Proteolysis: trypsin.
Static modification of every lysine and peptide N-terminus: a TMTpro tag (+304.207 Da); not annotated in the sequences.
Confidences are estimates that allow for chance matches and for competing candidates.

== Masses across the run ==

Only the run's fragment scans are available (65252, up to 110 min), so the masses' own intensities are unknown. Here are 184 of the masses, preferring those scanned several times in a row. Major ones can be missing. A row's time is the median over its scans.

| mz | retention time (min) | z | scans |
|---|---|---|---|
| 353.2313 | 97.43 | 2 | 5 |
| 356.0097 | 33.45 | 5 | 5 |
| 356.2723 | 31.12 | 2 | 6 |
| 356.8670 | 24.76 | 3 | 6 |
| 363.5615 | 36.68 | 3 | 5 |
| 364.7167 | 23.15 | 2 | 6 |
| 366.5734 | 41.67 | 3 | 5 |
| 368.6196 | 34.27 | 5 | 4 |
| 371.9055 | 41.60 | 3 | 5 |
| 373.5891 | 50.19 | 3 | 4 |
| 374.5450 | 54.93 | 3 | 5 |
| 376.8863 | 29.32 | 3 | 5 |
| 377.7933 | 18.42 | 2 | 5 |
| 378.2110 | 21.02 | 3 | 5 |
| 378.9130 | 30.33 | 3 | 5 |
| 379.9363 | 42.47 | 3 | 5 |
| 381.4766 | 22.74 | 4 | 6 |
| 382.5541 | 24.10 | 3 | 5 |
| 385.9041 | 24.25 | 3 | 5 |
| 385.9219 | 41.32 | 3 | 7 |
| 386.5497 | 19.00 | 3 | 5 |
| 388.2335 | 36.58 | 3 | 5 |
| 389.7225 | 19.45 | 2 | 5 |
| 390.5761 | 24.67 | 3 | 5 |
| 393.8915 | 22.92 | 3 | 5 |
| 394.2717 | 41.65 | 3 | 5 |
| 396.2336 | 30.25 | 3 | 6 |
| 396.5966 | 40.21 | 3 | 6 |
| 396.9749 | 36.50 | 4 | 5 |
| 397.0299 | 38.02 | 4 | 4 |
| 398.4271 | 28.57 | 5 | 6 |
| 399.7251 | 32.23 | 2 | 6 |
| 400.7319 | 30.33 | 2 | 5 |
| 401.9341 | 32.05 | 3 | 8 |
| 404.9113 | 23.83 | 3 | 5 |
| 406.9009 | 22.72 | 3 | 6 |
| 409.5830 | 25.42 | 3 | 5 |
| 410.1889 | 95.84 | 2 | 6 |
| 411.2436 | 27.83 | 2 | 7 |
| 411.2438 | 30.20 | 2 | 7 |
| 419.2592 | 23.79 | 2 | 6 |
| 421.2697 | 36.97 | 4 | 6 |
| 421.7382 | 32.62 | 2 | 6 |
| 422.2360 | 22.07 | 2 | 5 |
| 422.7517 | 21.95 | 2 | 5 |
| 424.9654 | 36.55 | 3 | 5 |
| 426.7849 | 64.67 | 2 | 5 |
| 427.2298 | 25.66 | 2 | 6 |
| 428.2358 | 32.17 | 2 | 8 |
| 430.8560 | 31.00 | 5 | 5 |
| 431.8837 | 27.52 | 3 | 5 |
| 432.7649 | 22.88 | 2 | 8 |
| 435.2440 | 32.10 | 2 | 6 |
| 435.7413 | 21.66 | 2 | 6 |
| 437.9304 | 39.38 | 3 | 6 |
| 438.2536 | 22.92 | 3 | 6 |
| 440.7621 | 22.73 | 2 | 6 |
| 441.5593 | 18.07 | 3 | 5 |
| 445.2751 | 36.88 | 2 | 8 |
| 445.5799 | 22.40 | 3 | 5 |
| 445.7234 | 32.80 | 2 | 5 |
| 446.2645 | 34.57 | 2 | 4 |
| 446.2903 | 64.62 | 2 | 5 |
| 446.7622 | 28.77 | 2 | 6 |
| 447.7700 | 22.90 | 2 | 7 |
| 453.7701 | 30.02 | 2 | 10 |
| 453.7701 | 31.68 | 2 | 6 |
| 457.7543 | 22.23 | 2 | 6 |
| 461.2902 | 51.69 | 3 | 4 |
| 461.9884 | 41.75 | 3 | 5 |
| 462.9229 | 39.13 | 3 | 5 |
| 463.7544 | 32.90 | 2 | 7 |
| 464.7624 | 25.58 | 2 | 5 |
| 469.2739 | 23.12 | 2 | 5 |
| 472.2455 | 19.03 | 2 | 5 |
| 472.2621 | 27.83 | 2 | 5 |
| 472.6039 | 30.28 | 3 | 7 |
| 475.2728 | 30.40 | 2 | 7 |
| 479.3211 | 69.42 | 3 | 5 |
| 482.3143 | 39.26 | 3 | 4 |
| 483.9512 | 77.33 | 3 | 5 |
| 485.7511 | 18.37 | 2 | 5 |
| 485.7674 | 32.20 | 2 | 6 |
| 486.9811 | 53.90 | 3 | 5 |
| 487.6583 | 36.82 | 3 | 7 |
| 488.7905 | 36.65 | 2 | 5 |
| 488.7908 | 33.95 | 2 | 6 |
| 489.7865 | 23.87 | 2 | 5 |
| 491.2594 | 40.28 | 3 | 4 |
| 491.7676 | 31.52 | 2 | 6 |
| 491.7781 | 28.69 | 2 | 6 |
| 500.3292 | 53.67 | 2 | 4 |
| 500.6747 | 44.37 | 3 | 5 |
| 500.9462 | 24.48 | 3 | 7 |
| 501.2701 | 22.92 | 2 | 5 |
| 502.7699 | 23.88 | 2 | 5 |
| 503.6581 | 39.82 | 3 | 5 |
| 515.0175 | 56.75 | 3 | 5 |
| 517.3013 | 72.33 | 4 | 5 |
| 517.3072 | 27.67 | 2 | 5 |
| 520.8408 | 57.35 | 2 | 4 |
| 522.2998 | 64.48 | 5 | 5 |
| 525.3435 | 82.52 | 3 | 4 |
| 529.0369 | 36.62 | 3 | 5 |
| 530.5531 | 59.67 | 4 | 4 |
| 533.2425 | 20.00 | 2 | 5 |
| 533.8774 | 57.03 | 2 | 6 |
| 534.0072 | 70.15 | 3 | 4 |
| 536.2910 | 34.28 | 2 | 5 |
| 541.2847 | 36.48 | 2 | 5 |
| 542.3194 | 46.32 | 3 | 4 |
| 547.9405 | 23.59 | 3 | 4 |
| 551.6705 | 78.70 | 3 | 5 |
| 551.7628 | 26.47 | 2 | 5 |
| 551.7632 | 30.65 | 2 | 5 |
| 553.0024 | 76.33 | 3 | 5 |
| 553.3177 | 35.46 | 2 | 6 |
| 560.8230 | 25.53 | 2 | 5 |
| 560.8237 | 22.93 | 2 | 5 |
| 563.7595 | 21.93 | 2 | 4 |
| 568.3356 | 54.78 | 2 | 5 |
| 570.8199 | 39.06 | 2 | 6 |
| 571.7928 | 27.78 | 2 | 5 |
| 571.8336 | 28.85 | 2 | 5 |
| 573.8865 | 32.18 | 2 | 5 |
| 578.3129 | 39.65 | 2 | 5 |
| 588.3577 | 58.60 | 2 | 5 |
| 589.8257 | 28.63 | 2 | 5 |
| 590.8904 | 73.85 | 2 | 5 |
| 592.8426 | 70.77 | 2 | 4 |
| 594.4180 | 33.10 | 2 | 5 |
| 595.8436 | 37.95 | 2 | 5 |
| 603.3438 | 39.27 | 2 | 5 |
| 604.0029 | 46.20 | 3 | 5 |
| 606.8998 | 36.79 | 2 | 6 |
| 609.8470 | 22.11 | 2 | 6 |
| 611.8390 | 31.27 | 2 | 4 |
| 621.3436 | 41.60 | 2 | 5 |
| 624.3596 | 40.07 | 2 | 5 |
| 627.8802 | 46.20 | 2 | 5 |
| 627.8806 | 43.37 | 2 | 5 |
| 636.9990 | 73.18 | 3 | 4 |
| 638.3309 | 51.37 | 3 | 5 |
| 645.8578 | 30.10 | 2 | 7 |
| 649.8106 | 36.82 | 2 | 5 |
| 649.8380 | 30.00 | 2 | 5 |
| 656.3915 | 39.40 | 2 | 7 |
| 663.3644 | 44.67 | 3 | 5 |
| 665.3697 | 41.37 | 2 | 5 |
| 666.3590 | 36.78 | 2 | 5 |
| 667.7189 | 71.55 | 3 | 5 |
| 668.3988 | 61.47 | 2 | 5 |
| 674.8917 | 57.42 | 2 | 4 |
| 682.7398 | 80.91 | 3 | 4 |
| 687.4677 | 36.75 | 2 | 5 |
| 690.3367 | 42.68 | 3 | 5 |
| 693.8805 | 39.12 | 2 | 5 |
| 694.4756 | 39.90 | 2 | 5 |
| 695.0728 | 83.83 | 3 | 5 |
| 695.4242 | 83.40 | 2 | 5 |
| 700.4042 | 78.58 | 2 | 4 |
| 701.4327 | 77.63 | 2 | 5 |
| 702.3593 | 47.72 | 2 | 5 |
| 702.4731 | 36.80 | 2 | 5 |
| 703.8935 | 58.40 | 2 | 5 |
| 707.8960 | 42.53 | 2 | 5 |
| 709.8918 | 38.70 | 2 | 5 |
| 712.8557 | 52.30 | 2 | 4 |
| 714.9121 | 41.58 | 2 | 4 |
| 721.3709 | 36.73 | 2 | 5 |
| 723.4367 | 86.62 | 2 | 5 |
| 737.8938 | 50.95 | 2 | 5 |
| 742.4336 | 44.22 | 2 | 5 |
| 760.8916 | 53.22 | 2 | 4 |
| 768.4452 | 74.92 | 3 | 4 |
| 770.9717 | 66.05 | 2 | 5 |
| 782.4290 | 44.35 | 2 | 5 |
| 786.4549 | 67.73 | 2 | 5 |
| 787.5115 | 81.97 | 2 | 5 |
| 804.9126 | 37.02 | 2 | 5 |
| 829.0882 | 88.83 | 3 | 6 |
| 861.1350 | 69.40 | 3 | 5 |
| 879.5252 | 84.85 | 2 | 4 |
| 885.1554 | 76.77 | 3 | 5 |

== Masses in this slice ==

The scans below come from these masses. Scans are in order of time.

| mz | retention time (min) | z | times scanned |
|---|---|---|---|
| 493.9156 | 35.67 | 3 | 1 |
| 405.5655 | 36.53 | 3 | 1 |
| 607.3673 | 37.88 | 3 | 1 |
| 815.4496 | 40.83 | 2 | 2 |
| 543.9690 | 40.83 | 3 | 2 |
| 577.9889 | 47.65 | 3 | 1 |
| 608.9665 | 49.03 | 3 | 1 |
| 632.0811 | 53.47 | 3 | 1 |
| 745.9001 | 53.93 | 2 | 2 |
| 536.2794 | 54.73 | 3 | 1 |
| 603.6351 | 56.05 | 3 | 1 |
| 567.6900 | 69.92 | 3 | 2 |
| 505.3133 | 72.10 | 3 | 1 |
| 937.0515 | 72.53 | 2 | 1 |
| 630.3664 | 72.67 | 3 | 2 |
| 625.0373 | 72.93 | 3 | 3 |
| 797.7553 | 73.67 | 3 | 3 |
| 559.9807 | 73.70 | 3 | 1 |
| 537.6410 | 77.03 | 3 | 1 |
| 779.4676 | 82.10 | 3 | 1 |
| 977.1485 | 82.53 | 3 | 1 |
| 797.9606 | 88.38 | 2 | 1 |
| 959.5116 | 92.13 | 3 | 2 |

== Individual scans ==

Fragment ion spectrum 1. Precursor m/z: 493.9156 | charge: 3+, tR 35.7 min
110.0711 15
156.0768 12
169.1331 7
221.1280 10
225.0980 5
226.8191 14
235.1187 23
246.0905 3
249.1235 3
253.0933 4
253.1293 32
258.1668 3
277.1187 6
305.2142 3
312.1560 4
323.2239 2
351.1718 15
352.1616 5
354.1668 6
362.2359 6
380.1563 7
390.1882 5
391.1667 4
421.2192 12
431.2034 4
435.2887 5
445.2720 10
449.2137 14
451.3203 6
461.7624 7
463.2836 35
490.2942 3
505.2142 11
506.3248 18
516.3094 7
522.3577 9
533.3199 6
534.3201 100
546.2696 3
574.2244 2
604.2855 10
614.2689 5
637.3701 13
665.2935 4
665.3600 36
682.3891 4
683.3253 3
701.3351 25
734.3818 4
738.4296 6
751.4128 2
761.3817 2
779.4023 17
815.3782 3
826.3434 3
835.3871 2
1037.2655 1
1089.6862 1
Interpreted peaks: [(110.0711, "H immonium"), (156.0768, "y_1"), (225.0980, "int(DH-CO)"), (235.1187, "y_2-H2O"), (246.0905, "int(MN)"), (253.0933, "int(DH)"), (253.1293, "y_2"), (305.2142, "tag ion"), (312.1560, "int(PVD)"), (351.1718, "y_6++"), (352.1616, "int(VDH)"), (362.2359, "b_1"), (390.1882, "y_3"), (435.2887, "a_2"), (445.2720, "b_2-H2O"), (449.2137, "int(PVDH)"), (463.2836, "b_2"), (505.2142, "y_4"), (506.3248, "a_3"), (516.3094, "b_3-H2O"), (534.3201, "b_3"), (546.2696, "int(PVDHP)"), (604.2855, "y_5"), (637.3701, "a_4"), (665.3600, "b_4"), (683.3253, "y_6-H2O"), (701.3351, "y_6"), (751.4128, "a_5"), (779.4023, "b_5"), (815.3782, "y_7")]
ID: GTAMNPVDHPH [99%]

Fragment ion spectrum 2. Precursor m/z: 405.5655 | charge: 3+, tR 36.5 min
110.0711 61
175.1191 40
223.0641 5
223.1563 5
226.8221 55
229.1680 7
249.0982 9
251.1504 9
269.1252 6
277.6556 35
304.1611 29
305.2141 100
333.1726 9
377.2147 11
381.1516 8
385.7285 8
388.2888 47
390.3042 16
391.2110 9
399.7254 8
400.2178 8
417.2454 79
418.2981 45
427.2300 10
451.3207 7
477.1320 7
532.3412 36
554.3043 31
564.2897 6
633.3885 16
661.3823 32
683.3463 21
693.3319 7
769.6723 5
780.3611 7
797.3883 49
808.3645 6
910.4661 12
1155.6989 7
Interpreted peaks: [(110.0711, "H immonium"), (175.1191, "y_1"), (223.1563, "int(HI-CO)"), (251.1504, "int(HI)"), (277.6556, "y_4++"), (304.1611, "y_2"), (305.2141, "tag ion"), (333.1726, "y_5-H2O++"), (381.1516, "int(NEH)"), (390.3042, "a_1"), (391.2110, "b_4-NH3++"), (399.7254, "b_4++"), (400.2178, "y_3-NH3"), (417.2454, "y_3"), (418.2981, "b_1"), (532.3412, "b_2"), (554.3043, "y_4"), (633.3885, "a_3"), (661.3823, "b_3"), (683.3463, "y_5"), (780.3611, "y_6-NH3"), (797.3883, "y_6")]
ID: LNEHIER [99%]

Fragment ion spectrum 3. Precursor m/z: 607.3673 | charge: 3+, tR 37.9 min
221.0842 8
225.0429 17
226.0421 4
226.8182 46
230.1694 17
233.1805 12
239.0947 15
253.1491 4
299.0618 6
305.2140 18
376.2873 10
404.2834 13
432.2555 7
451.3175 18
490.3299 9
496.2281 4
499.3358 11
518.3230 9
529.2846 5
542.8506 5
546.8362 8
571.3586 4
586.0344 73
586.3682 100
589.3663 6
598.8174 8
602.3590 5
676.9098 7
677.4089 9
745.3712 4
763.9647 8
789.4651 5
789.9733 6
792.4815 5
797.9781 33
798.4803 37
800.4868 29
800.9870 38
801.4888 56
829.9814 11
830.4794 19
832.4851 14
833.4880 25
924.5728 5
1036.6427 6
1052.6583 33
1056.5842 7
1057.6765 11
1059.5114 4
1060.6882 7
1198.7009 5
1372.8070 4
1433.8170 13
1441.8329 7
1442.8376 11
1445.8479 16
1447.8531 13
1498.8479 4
Interpreted peaks: [(305.2140, "tag ion"), (376.2873, "a_1"), (404.2834, "b_1"), (451.3175, "y_1"), (490.3299, "a_2"), (499.3358, "y_4++"), (518.3230, "b_2"), (542.8506, "y_5++"), (571.3586, "b_3-H2O"), (586.0344, "parent-CH4SO+++"), (586.3682, "parent-CH4SO+++ iso1"), (589.3663, "b_3")]
ID: VNAM[Oxidation]SGGKK [90%]

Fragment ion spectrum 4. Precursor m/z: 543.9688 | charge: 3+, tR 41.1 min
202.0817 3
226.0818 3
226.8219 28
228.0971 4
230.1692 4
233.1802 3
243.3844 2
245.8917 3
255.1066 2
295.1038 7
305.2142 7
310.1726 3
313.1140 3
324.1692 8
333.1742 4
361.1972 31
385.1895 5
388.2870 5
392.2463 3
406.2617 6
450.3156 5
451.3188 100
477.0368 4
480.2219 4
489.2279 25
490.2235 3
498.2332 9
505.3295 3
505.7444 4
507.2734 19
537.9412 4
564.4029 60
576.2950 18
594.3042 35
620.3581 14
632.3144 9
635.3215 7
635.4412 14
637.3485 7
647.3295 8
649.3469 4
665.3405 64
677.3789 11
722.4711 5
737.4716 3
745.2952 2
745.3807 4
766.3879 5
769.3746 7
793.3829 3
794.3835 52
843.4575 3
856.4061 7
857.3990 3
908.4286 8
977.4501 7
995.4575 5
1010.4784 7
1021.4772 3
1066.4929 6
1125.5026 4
Interpreted peaks: [(202.0817, "int(NS)"), (305.2142, "tag ion"), (392.2463, "b_1"), (451.3188, "y_1"), (507.2734, "b_2"), (564.4029, "y_2"), (576.2950, "b_3-H2O"), (594.3042, "b_3"), (635.4412, "y_3"), (637.3485, "a_4"), (647.3295, "b_4-H2O"), (665.3405, "b_4"), (722.4711, "y_4"), (766.3879, "a_5"), (794.3835, "b_5"), (908.4286, "b_6"), (977.4501, "b_7-H2O"), (995.4575, "b_7"), (1066.4929, "b_8")]
ID: SDSAENSAIK [99%]

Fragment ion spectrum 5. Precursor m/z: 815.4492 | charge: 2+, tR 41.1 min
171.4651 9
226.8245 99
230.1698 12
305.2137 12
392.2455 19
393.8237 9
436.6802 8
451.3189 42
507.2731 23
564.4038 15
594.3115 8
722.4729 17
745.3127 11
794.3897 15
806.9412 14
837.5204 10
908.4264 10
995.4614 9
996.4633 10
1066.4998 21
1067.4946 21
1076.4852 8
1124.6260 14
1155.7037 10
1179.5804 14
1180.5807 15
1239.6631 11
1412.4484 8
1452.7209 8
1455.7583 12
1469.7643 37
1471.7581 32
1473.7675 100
The same neutral mass as scan 4, in a different charge state and at about the same time. Shared peaks include that scan's b_3, b_5, b_6, b_7, b_8, y_1, y_2 and y_4.
Interpreted peaks: [(305.2137, "tag ion"), (392.2455, "b_1"), (451.3189, "y_1"), (507.2731, "b_2"), (564.4038, "y_2"), (594.3115, "b_3"), (722.4729, "y_4"), (794.3897, "b_5"), (806.9412, "parent-NH3++"), (908.4264, "b_6"), (995.4614, "b_7"), (996.4633, "b_7 iso1"), (1066.4998, "b_8"), (1067.4946, "b_8 iso1"), (1179.5804, "b_9"), (1180.5807, "b_9 iso1")]
ID: SDSAENSAIK [99%]

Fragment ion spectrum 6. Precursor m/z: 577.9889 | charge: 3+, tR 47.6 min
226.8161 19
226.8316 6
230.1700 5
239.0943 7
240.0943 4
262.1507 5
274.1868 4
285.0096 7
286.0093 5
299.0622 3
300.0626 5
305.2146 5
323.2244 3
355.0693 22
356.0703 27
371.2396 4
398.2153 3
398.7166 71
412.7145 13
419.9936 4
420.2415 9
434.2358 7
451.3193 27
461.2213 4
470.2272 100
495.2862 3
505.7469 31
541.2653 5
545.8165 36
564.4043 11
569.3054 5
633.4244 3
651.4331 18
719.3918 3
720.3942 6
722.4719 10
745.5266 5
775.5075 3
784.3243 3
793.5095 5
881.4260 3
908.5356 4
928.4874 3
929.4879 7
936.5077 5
Interpreted peaks: [(305.2146, "tag ion"), (412.7145, "b_5++"), (420.2415, "b_1"), (451.3193, "y_1"), (461.2213, "b_6-H2O++"), (470.2272, "b_6++"), (505.7469, "b_7++"), (541.2653, "b_8++"), (564.4043, "y_2"), (633.4244, "y_3-H2O"), (651.4331, "y_3"), (722.4719, "y_4"), (793.5095, "y_5"), (908.5356, "y_6")]
ID: DID[Dehydrated]GHDAASIK [80%]

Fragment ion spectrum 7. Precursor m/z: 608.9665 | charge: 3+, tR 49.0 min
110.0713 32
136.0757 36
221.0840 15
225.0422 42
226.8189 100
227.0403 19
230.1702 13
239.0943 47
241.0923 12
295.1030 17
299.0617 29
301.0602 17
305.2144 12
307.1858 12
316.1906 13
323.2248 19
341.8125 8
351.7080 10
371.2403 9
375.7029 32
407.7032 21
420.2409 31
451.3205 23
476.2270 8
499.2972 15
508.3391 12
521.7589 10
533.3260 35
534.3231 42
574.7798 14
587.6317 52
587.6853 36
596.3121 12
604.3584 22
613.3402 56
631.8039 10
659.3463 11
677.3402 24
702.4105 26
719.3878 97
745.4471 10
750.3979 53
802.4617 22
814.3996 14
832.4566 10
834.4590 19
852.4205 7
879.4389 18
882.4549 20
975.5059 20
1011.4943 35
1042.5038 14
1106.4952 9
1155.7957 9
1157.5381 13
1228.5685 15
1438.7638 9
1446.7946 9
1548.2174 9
Interpreted peaks: [(110.0713, "H immonium"), (136.0757, "Y immonium"), (305.2144, "tag ion"), (371.2403, "y_3-CH4SO"), (375.7029, "y_6-CH4SO++"), (407.7032, "y_6++"), (420.2409, "b_1"), (499.2972, "y_4-CH4SO"), (533.3260, "b_2"), (574.7798, "b_7++"), (587.6317, "parent-CH4SO+++"), (604.3584, "b_3"), (613.3402, "y_5-CH4SO"), (631.8039, "b_8++"), (677.3402, "y_5"), (719.3878, "b_4"), (750.3979, "y_6-CH4SO"), (814.3996, "y_6"), (879.4389, "y_7-CH4SO"), (882.4549, "b_5"), (1011.4943, "b_6"), (1042.5038, "y_8-CH4SO"), (1106.4952, "y_8"), (1157.5381, "y_9-CH4SO"), (1228.5685, "y_10-CH4SO")]
ID: DIADYEHNQLM[Oxidation]R [99%]

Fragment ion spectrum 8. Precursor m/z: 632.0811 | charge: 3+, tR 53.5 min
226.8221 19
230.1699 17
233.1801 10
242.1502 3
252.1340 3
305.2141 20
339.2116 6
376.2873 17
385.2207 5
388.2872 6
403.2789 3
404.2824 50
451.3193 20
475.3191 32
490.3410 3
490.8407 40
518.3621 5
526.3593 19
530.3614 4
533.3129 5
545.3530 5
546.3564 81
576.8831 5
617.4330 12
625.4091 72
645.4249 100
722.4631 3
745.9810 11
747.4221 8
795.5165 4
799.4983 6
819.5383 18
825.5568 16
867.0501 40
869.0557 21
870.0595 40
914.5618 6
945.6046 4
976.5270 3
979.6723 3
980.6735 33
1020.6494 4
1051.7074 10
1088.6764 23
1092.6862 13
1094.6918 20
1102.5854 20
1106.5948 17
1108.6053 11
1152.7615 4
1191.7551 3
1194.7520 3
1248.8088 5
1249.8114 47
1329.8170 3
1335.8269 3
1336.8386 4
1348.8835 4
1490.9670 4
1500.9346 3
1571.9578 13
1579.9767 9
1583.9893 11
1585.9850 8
Interpreted peaks: [(242.1502, "int(AAV)"), (305.2141, "tag ion"), (376.2873, "a_1"), (404.2824, "b_1"), (451.3193, "y_1"), (475.3191, "b_2"), (490.8407, "y_3++"), (518.3621, "a_3"), (526.3593, "y_4++"), (530.3614, "int(PK)"), (546.3564, "b_3"), (576.8831, "y_5++"), (617.4330, "a_4"), (625.4091, "y_6++"), (645.4249, "b_4"), (722.4631, "b_9++"), (745.9810, "y_9++"), (799.4983, "int(PTAPK)"), (914.5618, "b_7"), (980.6735, "y_3"), (1051.7074, "y_4"), (1152.7615, "y_5"), (1249.8114, "y_6"), (1348.8835, "y_7"), (1490.9670, "y_9")]
ID: VAAVPTAPKK [99%]

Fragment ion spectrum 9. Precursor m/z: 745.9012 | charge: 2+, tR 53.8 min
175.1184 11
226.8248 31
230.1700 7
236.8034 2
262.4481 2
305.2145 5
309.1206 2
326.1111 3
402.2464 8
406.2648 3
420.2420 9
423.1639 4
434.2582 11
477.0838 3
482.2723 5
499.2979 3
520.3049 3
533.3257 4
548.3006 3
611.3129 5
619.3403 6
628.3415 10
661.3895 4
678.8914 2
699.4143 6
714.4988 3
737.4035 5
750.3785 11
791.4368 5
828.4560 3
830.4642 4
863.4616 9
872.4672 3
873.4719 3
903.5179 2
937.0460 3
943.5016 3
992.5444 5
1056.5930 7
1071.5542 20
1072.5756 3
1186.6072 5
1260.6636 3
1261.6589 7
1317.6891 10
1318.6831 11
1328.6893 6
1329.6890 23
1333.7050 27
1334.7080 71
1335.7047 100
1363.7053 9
Interpreted peaks: [(175.1184, "y_1"), (305.2145, "tag ion"), (402.2464, "y_3"), (420.2420, "b_1"), (520.3049, "a_2"), (548.3006, "b_2"), (611.3129, "y_5-NH3"), (619.3403, "b_3"), (628.3415, "y_5"), (750.3785, "b_4"), (863.4616, "b_5"), (872.4672, "y_7"), (873.4719, "y_7 iso1"), (943.5016, "y_8"), (1071.5542, "y_9")]
ID: DQAMIPEVQR [99%]
Probable co-eluting peptide: EVQEISPNLR, charge 2, m/z 744.92; its peaks: y_4 499.2979, b_2 533.3257, b_3 661.3895, y_6 699.4143, y_7 828.4560, b_5 903.5179

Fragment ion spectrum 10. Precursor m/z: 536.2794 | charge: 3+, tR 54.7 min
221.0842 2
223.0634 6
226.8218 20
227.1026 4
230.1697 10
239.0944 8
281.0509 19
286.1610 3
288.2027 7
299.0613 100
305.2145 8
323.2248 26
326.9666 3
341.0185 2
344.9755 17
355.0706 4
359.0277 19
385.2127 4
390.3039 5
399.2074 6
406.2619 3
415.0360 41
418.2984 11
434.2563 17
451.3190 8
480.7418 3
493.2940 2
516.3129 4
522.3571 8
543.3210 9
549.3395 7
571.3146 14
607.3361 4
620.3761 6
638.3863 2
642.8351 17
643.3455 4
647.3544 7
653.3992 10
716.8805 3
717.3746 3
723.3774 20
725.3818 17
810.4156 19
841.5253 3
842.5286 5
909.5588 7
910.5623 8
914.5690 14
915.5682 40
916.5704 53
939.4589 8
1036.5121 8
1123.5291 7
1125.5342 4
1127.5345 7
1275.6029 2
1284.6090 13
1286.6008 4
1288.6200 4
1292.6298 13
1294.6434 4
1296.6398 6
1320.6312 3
Interpreted peaks: [(286.1610, "b_2++"), (288.2027, "y_2"), (305.2145, "tag ion"), (399.2074, "b_4++"), (406.2619, "a_1"), (434.2563, "b_1"), (480.7418, "b_5++"), (516.3129, "y_4"), (543.3210, "a_2"), (571.3146, "b_2"), (647.3544, "y_5"), (810.4156, "y_6"), (939.4589, "y_7"), (1036.5121, "y_8")]
ID: EHPEYMVELR [90%]

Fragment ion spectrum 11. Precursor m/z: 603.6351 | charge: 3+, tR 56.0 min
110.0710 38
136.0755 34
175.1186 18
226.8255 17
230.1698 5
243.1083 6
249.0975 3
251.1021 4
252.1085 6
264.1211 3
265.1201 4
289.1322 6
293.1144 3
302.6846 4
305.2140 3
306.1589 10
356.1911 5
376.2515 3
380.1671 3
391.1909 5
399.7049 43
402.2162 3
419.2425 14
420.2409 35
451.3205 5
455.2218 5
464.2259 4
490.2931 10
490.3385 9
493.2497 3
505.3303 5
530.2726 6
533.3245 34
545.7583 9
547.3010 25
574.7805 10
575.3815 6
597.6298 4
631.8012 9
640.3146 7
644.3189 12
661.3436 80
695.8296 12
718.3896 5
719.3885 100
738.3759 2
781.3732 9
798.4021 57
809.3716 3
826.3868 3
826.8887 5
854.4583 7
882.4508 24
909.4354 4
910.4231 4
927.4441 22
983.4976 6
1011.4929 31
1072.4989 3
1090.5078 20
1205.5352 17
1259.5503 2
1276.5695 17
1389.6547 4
Against scan 7, this peptide measures about 15.99 Da lighter. The peaks in common include that scan's b_1, b_2, b_4, b_5, b_6, b_7++ and b_8++. Shifted by that mass, divided by the ion's charge: that scan's y_5 to 661.3436, y_6 to 798.4021, y_6++ to 399.7049, y_8 to 1090.5078.
Interpreted peaks: [(110.0710, "H immonium"), (136.0755, "Y immonium"), (175.1186, "y_1"), (243.1083, "int(NQ)"), (252.1085, "int(HN)"), (265.1201, "int(YE-CO)"), (289.1322, "y_2-NH3"), (293.1144, "int(YE)"), (305.2140, "tag ion"), (306.1589, "y_2"), (356.1911, "int(NQL)"), (380.1671, "int(HNQ)"), (391.1909, "y_6-NH3++"), (399.7049, "y_6++"), (402.2162, "y_3-NH3"), (419.2425, "y_3"), (420.2409, "b_1"), (455.2218, "y_7-H2O++"), (464.2259, "y_7++"), (493.2497, "int(HNQL)"), (505.3303, "a_2"), (530.2726, "y_4-NH3"), (533.3245, "b_2"), (545.7583, "y_8++"), (547.3010, "y_4"), (574.7805, "b_7++"), (597.6298, "parent-H2O+++"), (631.8012, "b_8++"), (644.3189, "y_5-NH3"), (661.3436, "y_5"), (695.8296, "b_9++"), (719.3885, "b_4"), (781.3732, "y_6-NH3"), (798.4021, "y_6"), (809.3716, "b_11-NH3++"), (854.4583, "a_5"), (882.4508, "b_5"), (909.4354, "y_7-H2O"), (910.4231, "y_7-NH3"), (927.4441, "y_7"), (983.4976, "a_6"), (1011.4929, "b_6"), (1072.4989, "y_8-H2O"), (1090.5078, "y_8"), (1205.5352, "y_9"), (1259.5503, "y_10-NH3"), (1276.5695, "y_10"), (1389.6547, "y_11")]
ID: DIADYEHNQLMR [99%]

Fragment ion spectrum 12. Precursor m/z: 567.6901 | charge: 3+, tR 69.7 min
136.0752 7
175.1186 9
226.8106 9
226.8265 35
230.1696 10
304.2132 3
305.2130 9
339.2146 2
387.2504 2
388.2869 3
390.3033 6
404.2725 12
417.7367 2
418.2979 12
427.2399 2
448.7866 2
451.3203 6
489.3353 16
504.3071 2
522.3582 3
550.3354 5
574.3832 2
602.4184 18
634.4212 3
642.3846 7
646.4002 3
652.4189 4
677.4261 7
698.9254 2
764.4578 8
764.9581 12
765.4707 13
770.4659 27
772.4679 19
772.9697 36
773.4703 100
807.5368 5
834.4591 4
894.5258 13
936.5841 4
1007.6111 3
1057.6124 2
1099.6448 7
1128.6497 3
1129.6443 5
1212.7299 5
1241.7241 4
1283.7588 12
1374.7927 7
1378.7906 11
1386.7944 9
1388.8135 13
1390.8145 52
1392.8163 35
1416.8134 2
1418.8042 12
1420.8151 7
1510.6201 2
Interpreted peaks: [(136.0752, "Y immonium"), (175.1186, "y_1"), (304.2132, "y_2++"), (305.2130, "tag ion"), (339.2146, "y_3-NH3++"), (390.3033, "a_1"), (404.2725, "y_4++"), (418.2979, "b_1"), (489.3353, "b_2"), (602.4184, "b_3"), (642.3846, "y_8++"), (677.4261, "y_3-NH3"), (807.5368, "y_4"), (894.5258, "b_5"), (936.5841, "y_5"), (1007.6111, "b_6"), (1099.6448, "y_6"), (1212.7299, "y_7"), (1283.7588, "y_8")]
ID: IALYELSKR [99%]

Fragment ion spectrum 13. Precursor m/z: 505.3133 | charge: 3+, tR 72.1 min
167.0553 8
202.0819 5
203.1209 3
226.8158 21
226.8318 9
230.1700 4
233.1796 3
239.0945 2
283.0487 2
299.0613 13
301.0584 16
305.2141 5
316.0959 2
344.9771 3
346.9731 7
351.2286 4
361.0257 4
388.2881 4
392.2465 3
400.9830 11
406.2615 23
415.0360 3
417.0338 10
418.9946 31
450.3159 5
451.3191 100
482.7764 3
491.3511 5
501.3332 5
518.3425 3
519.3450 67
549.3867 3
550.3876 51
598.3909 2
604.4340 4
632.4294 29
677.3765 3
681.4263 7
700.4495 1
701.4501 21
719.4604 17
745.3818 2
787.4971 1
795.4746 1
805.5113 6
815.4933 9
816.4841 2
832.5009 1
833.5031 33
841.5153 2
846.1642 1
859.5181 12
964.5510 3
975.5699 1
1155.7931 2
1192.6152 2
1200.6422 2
Interpreted peaks: [(202.0819, "int(SN)"), (305.2141, "tag ion"), (406.2615, "b_1"), (451.3191, "y_1"), (491.3511, "a_2"), (501.3332, "b_2-H2O"), (519.3450, "b_2"), (550.3876, "y_2"), (604.4340, "a_3"), (632.4294, "b_3"), (681.4263, "y_3"), (701.4501, "b_4-H2O"), (719.4604, "b_4"), (795.4746, "y_4"), (805.5113, "a_5"), (815.4933, "b_5-H2O"), (816.4841, "b_5-NH3"), (833.5031, "b_5"), (964.5510, "b_6")]
ID: TLISNMVK [99%]

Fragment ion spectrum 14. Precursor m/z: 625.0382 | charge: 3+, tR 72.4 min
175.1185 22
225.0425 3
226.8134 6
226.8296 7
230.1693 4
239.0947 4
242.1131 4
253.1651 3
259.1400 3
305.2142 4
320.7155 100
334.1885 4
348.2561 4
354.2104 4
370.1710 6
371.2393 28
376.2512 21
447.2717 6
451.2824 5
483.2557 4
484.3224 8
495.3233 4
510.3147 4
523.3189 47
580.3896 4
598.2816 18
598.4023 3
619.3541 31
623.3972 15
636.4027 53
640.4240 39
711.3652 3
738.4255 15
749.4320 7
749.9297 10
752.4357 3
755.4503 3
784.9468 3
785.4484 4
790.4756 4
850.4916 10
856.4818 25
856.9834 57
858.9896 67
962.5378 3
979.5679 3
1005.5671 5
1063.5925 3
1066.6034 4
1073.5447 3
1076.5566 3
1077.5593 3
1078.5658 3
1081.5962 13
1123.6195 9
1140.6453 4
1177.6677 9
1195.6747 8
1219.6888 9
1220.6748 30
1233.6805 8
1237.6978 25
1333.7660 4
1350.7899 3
Interpreted peaks: [(175.1185, "y_1"), (242.1131, "int(PGS)"), (305.2142, "tag ion"), (320.7155, "y_5++"), (348.2561, "a_1"), (354.2104, "y_3-NH3"), (370.1710, "int(PGSQ)"), (371.2393, "y_3"), (376.2512, "b_1"), (483.2557, "int(PGSQI)"), (495.3233, "a_2"), (510.3147, "y_4-NH3"), (523.3189, "b_2"), (598.2816, "int(PGSQID)"), (619.3541, "y_11++"), (623.3972, "y_5-NH3"), (636.4027, "b_3"), (640.4240, "y_5"), (738.4255, "y_6-NH3"), (749.4320, "y_13++"), (749.9297, "y_13++ iso1"), (755.4503, "y_6"), (790.4756, "b_5"), (979.5679, "y_8-NH3"), (1005.5671, "b_7"), (1066.6034, "y_9-NH3"), (1123.6195, "y_10-NH3"), (1140.6453, "y_10"), (1219.6888, "y_11-H2O"), (1220.6748, "y_11-NH3"), (1233.6805, "b_9"), (1237.6978, "y_11"), (1333.7660, "y_12-NH3"), (1350.7899, "y_12")]
ID: AFLPGSQIDLRPVR [99%]

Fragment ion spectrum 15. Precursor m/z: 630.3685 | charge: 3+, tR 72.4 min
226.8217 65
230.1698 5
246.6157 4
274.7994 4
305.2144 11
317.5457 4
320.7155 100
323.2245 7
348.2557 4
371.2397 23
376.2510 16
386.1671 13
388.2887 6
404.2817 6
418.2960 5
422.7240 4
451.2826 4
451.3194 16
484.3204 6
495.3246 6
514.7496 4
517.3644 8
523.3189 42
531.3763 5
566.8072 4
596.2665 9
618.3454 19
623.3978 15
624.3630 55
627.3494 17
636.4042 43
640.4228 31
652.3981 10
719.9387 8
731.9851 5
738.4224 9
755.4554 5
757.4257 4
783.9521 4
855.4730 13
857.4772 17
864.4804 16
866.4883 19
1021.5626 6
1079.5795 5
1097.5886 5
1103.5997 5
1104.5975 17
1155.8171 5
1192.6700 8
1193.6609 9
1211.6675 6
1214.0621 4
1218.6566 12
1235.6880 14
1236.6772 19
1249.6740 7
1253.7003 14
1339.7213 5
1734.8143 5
Against scan 14, this peptide measures about 15.99 Da heavier. Shared peaks include scan 14's b_1, b_2, b_3, y_3, y_5, y_5++ and y_6. Shifted by that mass, divided by the ion's charge: scan 14's b_7 to 1021.5626, b_9 to 1249.6740, y_11 to 1253.7003, y_11++ to 627.3494, y_13++ to 757.4257.
Interpreted peaks: [(305.2144, "tag ion"), (320.7155, "y_5++"), (348.2557, "a_1"), (371.2397, "y_3"), (376.2510, "b_1"), (386.1671, "int(P[Oxidation]GSQ)"), (495.3246, "a_2"), (523.3189, "b_2"), (618.3454, "y_11-H2O++"), (623.3978, "y_5-NH3"), (624.3630, "parent-H2O+++"), (627.3494, "y_11++"), (636.4042, "b_3"), (640.4228, "y_5"), (738.4224, "y_6-NH3"), (755.4554, "y_6"), (757.4257, "y_13++"), (1021.5626, "b_7"), (1235.6880, "y_11-H2O"), (1236.6772, "y_11-NH3"), (1249.6740, "b_9"), (1253.7003, "y_11")]
ID: AFLP[Oxidation]GSQIDLRPVR [70%]

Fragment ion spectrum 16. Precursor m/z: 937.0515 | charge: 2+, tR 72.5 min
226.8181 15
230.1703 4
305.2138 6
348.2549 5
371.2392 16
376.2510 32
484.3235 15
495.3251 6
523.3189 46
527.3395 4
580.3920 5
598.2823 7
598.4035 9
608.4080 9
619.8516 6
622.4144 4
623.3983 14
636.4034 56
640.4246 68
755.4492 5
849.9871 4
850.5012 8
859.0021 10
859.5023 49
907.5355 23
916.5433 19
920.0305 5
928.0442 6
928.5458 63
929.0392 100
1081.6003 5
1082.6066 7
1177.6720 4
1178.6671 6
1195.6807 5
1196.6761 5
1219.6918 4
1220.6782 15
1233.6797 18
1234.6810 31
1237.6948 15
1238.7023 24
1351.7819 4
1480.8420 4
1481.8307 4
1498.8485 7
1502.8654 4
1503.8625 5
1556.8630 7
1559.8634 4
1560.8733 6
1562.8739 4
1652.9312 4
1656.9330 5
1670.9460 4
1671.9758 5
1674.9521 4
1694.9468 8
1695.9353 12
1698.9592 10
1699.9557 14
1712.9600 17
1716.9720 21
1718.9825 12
The same neutral mass as scan 14, in a different charge state and at about the same time. Recurring here: that scan's b_1, b_2, b_3, b_9, y_3, y_5, y_6 and y_11.
Interpreted peaks: [(305.2138, "tag ion"), (348.2549, "a_1"), (371.2392, "y_3"), (376.2510, "b_1"), (495.3251, "a_2"), (523.3189, "b_2"), (527.3395, "y_4"), (598.2823, "int(PGSQID)"), (608.4080, "a_3"), (623.3983, "y_5-NH3"), (636.4034, "b_3"), (640.4246, "y_5"), (755.4492, "y_6"), (849.9871, "b_13++"), (859.5023, "b_6-H2O"), (928.0442, "parent-H2O++"), (928.5458, "parent-NH3++"), (929.0392, "parent-NH3++ iso1"), (1219.6918, "y_11-H2O"), (1220.6782, "y_11-NH3"), (1233.6797, "b_9"), (1237.6948, "y_11"), (1502.8654, "b_11"), (1503.8625, "b_11 iso1")]
ID: AFLPGSQIDLRPVR [99%]

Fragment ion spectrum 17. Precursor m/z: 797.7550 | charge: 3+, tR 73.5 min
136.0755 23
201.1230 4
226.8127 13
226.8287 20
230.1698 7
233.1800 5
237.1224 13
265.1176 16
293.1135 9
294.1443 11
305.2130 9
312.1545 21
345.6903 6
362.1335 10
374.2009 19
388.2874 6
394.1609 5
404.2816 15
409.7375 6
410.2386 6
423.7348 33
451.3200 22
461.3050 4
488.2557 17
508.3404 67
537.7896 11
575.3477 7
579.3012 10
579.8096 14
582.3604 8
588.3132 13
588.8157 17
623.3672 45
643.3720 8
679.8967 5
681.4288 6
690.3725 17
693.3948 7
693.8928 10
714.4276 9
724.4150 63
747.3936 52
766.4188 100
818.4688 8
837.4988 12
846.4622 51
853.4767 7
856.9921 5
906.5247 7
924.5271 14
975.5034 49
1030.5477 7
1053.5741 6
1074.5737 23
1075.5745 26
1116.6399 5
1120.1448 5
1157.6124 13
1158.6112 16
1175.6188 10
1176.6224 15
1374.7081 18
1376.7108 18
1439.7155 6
Interpreted peaks: [(136.0755, "Y immonium"), (201.1230, "int(VT)"), (237.1224, "int(TY-CO)"), (265.1176, "int(TY)"), (293.1135, "int(YE)"), (305.2130, "tag ion"), (394.1609, "int(TYE)"), (404.2816, "b_1"), (451.3200, "y_1"), (461.3050, "b_2"), (508.3404, "y_2"), (575.3477, "b_3"), (623.3672, "y_3"), (690.3725, "b_4"), (724.4150, "y_4"), (747.3936, "b_5"), (818.4688, "a_6"), (837.4988, "y_5"), (846.4622, "b_6"), (906.5247, "y_6-H2O"), (924.5271, "y_6"), (975.5034, "b_7"), (1053.5741, "y_7"), (1074.5737, "b_8"), (1075.5745, "b_8 iso1"), (1157.6124, "b_9-H2O"), (1158.6112, "b_9-H2O iso1"), (1175.6188, "b_9"), (1176.6224, "b_9 iso1")]
ID: VGNDGVEVTYESLTDGK [99%]

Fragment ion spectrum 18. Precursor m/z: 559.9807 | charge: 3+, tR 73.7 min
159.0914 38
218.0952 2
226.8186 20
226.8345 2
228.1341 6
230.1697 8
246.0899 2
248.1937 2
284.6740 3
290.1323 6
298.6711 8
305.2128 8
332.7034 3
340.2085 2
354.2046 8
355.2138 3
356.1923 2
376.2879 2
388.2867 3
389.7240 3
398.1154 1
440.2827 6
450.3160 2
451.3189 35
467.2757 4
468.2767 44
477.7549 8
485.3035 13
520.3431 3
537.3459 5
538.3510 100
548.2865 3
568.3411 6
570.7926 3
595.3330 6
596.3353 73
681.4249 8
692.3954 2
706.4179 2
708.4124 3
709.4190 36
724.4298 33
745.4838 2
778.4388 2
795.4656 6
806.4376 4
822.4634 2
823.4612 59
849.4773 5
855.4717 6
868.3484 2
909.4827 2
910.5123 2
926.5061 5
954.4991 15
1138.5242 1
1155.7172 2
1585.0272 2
Interpreted peaks: [(159.0914, "W immonium"), (218.0952, "int(NM-CO)"), (228.1341, "int(LN)"), (246.0899, "int(NM)"), (305.2128, "tag ion"), (354.2046, "y_3-NH3++"), (356.1923, "int(QLN)"), (440.2827, "a_1"), (451.3189, "y_1"), (468.2767, "b_1"), (520.3431, "y_2-H2O"), (538.3510, "y_2"), (568.3411, "a_2"), (596.3353, "b_2"), (681.4249, "a_3"), (692.3954, "b_3-NH3"), (706.4179, "y_3-H2O"), (709.4190, "b_3"), (724.4298, "y_3"), (795.4656, "a_4"), (806.4376, "b_4-NH3"), (823.4612, "b_4"), (855.4717, "y_4"), (926.5061, "a_5"), (954.4991, "b_5")]
ID: YQLNMWSK [99%]

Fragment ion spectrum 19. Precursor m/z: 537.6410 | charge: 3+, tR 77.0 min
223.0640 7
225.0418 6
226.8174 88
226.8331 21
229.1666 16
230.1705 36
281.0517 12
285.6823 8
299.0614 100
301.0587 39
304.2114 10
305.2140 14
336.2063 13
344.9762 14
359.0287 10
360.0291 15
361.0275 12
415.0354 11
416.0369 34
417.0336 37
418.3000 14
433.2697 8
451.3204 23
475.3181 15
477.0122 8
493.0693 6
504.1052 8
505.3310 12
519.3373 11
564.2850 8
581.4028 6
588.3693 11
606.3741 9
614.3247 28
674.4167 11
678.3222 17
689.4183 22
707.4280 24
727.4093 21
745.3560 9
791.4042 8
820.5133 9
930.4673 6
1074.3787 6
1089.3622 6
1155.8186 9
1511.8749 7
Interpreted peaks: [(305.2140, "tag ion"), (418.3000, "b_1"), (505.3310, "b_2"), (564.2850, "y_4"), (588.3693, "b_3-H2O"), (606.3741, "b_3"), (614.3247, "y_5-CH4SO"), (678.3222, "y_5"), (689.4183, "b_4-H2O"), (707.4280, "b_4"), (727.4093, "y_6-CH4SO"), (791.4042, "y_6"), (820.5133, "b_5")]
ID: ISTTLLNLM[Oxidation]ER [99%]

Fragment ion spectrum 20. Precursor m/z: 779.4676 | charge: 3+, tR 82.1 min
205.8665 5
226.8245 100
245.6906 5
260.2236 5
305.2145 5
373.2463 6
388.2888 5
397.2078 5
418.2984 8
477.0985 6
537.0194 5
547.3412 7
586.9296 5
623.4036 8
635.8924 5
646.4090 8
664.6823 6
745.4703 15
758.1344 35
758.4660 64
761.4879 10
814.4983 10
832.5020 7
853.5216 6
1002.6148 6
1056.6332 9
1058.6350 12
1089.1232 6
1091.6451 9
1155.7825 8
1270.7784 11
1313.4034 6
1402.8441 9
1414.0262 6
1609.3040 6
Interpreted peaks: [(305.2145, "tag ion"), (418.2984, "b_1"), (547.3412, "b_2"), (646.4090, "b_3"), (745.4703, "b_4"), (758.1344, "parent-CH4SO+++"), (758.4660, "parent-CH4SO+++ iso1"), (814.4983, "b_5-H2O"), (832.5020, "b_5"), (1002.6148, "b_7"), (1270.7784, "y_9-CH4SO")]
ID: IEVVSVAPVLAEAM[Oxidation]KR [90%]

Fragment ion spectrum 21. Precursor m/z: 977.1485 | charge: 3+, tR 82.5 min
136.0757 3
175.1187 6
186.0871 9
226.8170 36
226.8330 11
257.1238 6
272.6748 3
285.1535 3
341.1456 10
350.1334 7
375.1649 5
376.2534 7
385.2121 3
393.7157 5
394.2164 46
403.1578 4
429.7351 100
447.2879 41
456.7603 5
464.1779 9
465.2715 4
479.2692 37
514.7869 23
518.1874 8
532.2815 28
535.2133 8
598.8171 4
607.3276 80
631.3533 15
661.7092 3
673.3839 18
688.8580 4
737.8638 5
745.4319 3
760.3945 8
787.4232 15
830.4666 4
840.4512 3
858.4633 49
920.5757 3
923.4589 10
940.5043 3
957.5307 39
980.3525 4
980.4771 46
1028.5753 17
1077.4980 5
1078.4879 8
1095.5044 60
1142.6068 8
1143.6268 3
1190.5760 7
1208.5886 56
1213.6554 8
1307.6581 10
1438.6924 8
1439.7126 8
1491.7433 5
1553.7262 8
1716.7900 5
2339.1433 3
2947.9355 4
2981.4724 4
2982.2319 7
Interpreted peaks: [(136.0757, "Y immonium"), (175.1187, "y_1"), (186.0871, "int(NA)"), (257.1238, "int(ANA)"), (285.1535, "int(NAV)"), (341.1456, "int(PEN)"), (350.1334, "int(AYD)"), (376.2534, "b_1"), (447.2879, "b_2"), (464.1779, "int(NAYD)"), (532.2815, "y_6"), (631.3533, "y_7"), (673.3839, "b_4"), (760.3945, "y_8"), (787.4232, "b_5"), (830.4666, "a_6"), (840.4512, "b_6-H2O"), (858.4633, "b_6"), (923.4589, "y_9"), (940.5043, "b_7-NH3"), (957.5307, "b_7"), (980.4771, "y_10"), (1028.5753, "b_8"), (1077.4980, "y_11-H2O"), (1078.4879, "y_11-NH3"), (1095.5044, "y_11"), (1142.6068, "b_9"), (1190.5760, "y_12-H2O"), (1208.5886, "y_12"), (1213.6554, "b_10"), (1307.6581, "y_13"), (1438.6924, "y_14"), (1491.7433, "b_12"), (1553.7262, "y_15"), (1716.7900, "y_16")]
ID: AAPENAVANAYDMVIN[Deamidated]GYEVGGGSVR [99%]

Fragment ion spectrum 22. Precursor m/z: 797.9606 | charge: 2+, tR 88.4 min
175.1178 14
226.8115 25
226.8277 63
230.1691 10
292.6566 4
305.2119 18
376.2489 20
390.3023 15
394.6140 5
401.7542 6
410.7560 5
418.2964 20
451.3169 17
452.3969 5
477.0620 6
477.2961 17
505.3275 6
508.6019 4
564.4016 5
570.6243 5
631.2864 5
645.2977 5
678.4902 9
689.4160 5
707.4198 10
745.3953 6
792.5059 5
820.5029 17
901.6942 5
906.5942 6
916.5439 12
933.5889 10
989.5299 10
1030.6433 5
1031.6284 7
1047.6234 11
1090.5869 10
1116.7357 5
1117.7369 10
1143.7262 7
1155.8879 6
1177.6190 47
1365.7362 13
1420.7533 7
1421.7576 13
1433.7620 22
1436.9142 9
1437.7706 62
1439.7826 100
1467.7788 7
Against scan 19, this peptide measures about 15.99 Da lighter. Shared peaks include scan 19's b_1, b_2, b_4 and b_5.
Interpreted peaks: [(175.1178, "y_1"), (305.2119, "tag ion"), (390.3023, "a_1"), (418.2964, "b_1"), (505.3275, "b_2"), (645.2977, "y_5-NH3"), (689.4160, "b_4-H2O"), (707.4198, "b_4"), (792.5059, "a_5"), (820.5029, "b_5"), (933.5889, "b_6"), (989.5299, "y_8"), (1047.6234, "b_7"), (1090.5869, "y_9"), (1177.6190, "y_10")]
ID: ISTTLLNLMER [99%]

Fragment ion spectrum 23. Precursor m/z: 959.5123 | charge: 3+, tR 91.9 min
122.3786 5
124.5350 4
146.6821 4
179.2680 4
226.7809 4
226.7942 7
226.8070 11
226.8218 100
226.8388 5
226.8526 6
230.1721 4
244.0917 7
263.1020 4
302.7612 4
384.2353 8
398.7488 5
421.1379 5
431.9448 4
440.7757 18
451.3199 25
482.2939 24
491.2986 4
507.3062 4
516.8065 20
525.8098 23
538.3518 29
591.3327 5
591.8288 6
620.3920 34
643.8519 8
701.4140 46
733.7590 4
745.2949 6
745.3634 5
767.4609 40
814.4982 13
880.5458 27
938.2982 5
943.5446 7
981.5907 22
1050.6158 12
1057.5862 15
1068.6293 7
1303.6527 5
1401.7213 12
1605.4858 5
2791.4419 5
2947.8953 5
Interpreted peaks: [(244.0917, "int(NE)"), (263.1020, "int(DF)"), (398.7488, "y_4-H2O++"), (421.1379, "int(SMSD)"), (451.3199, "y_1"), (507.3062, "b_2"), (538.3518, "y_2"), (620.3920, "b_3"), (701.4140, "y_3"), (767.4609, "b_4"), (814.4982, "y_4"), (880.5458, "b_5"), (943.5446, "y_5"), (981.5907, "b_6"), (1050.6158, "b_7-H2O"), (1057.5862, "y_6"), (1068.6293, "b_7"), (1401.7213, "b_10")]
ID: TTIFLTSMSDFATVNEIYSK [99%]

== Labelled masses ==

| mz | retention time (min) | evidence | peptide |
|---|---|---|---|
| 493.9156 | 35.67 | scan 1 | GTAMNPVDHPH |
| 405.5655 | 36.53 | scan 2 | LNEHIER |
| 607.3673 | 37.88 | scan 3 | VNAM[Oxidation]SGGKK |
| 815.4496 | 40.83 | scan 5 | SDSAENSAIK |
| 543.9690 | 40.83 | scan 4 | SDSAENSAIK |
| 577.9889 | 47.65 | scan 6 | DID[Dehydrated]GHDAASIK (uncertain) |
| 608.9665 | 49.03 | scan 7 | DIADYEHNQLM[Oxidation]R |
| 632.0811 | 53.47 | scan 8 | VAAVPTAPKK |
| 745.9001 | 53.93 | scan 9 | DQAMIPEVQR |
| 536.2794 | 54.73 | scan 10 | EHPEYMVELR |
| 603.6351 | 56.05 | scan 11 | DIADYEHNQLMR |
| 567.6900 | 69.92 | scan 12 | IALYELSKR |
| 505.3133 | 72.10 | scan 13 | TLISNMVK |
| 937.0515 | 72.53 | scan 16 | AFLPGSQIDLRPVR |
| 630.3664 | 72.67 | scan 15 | AFLP[Oxidation]GSQIDLRPVR (uncertain) |
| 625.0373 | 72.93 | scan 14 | AFLPGSQIDLRPVR |
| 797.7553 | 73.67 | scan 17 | VGNDGVEVTYESLTDGK |
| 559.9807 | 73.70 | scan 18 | YQLNMWSK |
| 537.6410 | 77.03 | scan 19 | ISTTLLNLM[Oxidation]ER |
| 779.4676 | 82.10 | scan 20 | IEVVSVAPVLAEAM[Oxidation]KR |
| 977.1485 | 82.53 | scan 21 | AAPENAVANAYDMVIN[Deamidated]GYEVGGGSVR |
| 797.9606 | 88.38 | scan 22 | ISTTLLNLMER |
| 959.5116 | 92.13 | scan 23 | TTIFLTSMSDFATVNEIYSK |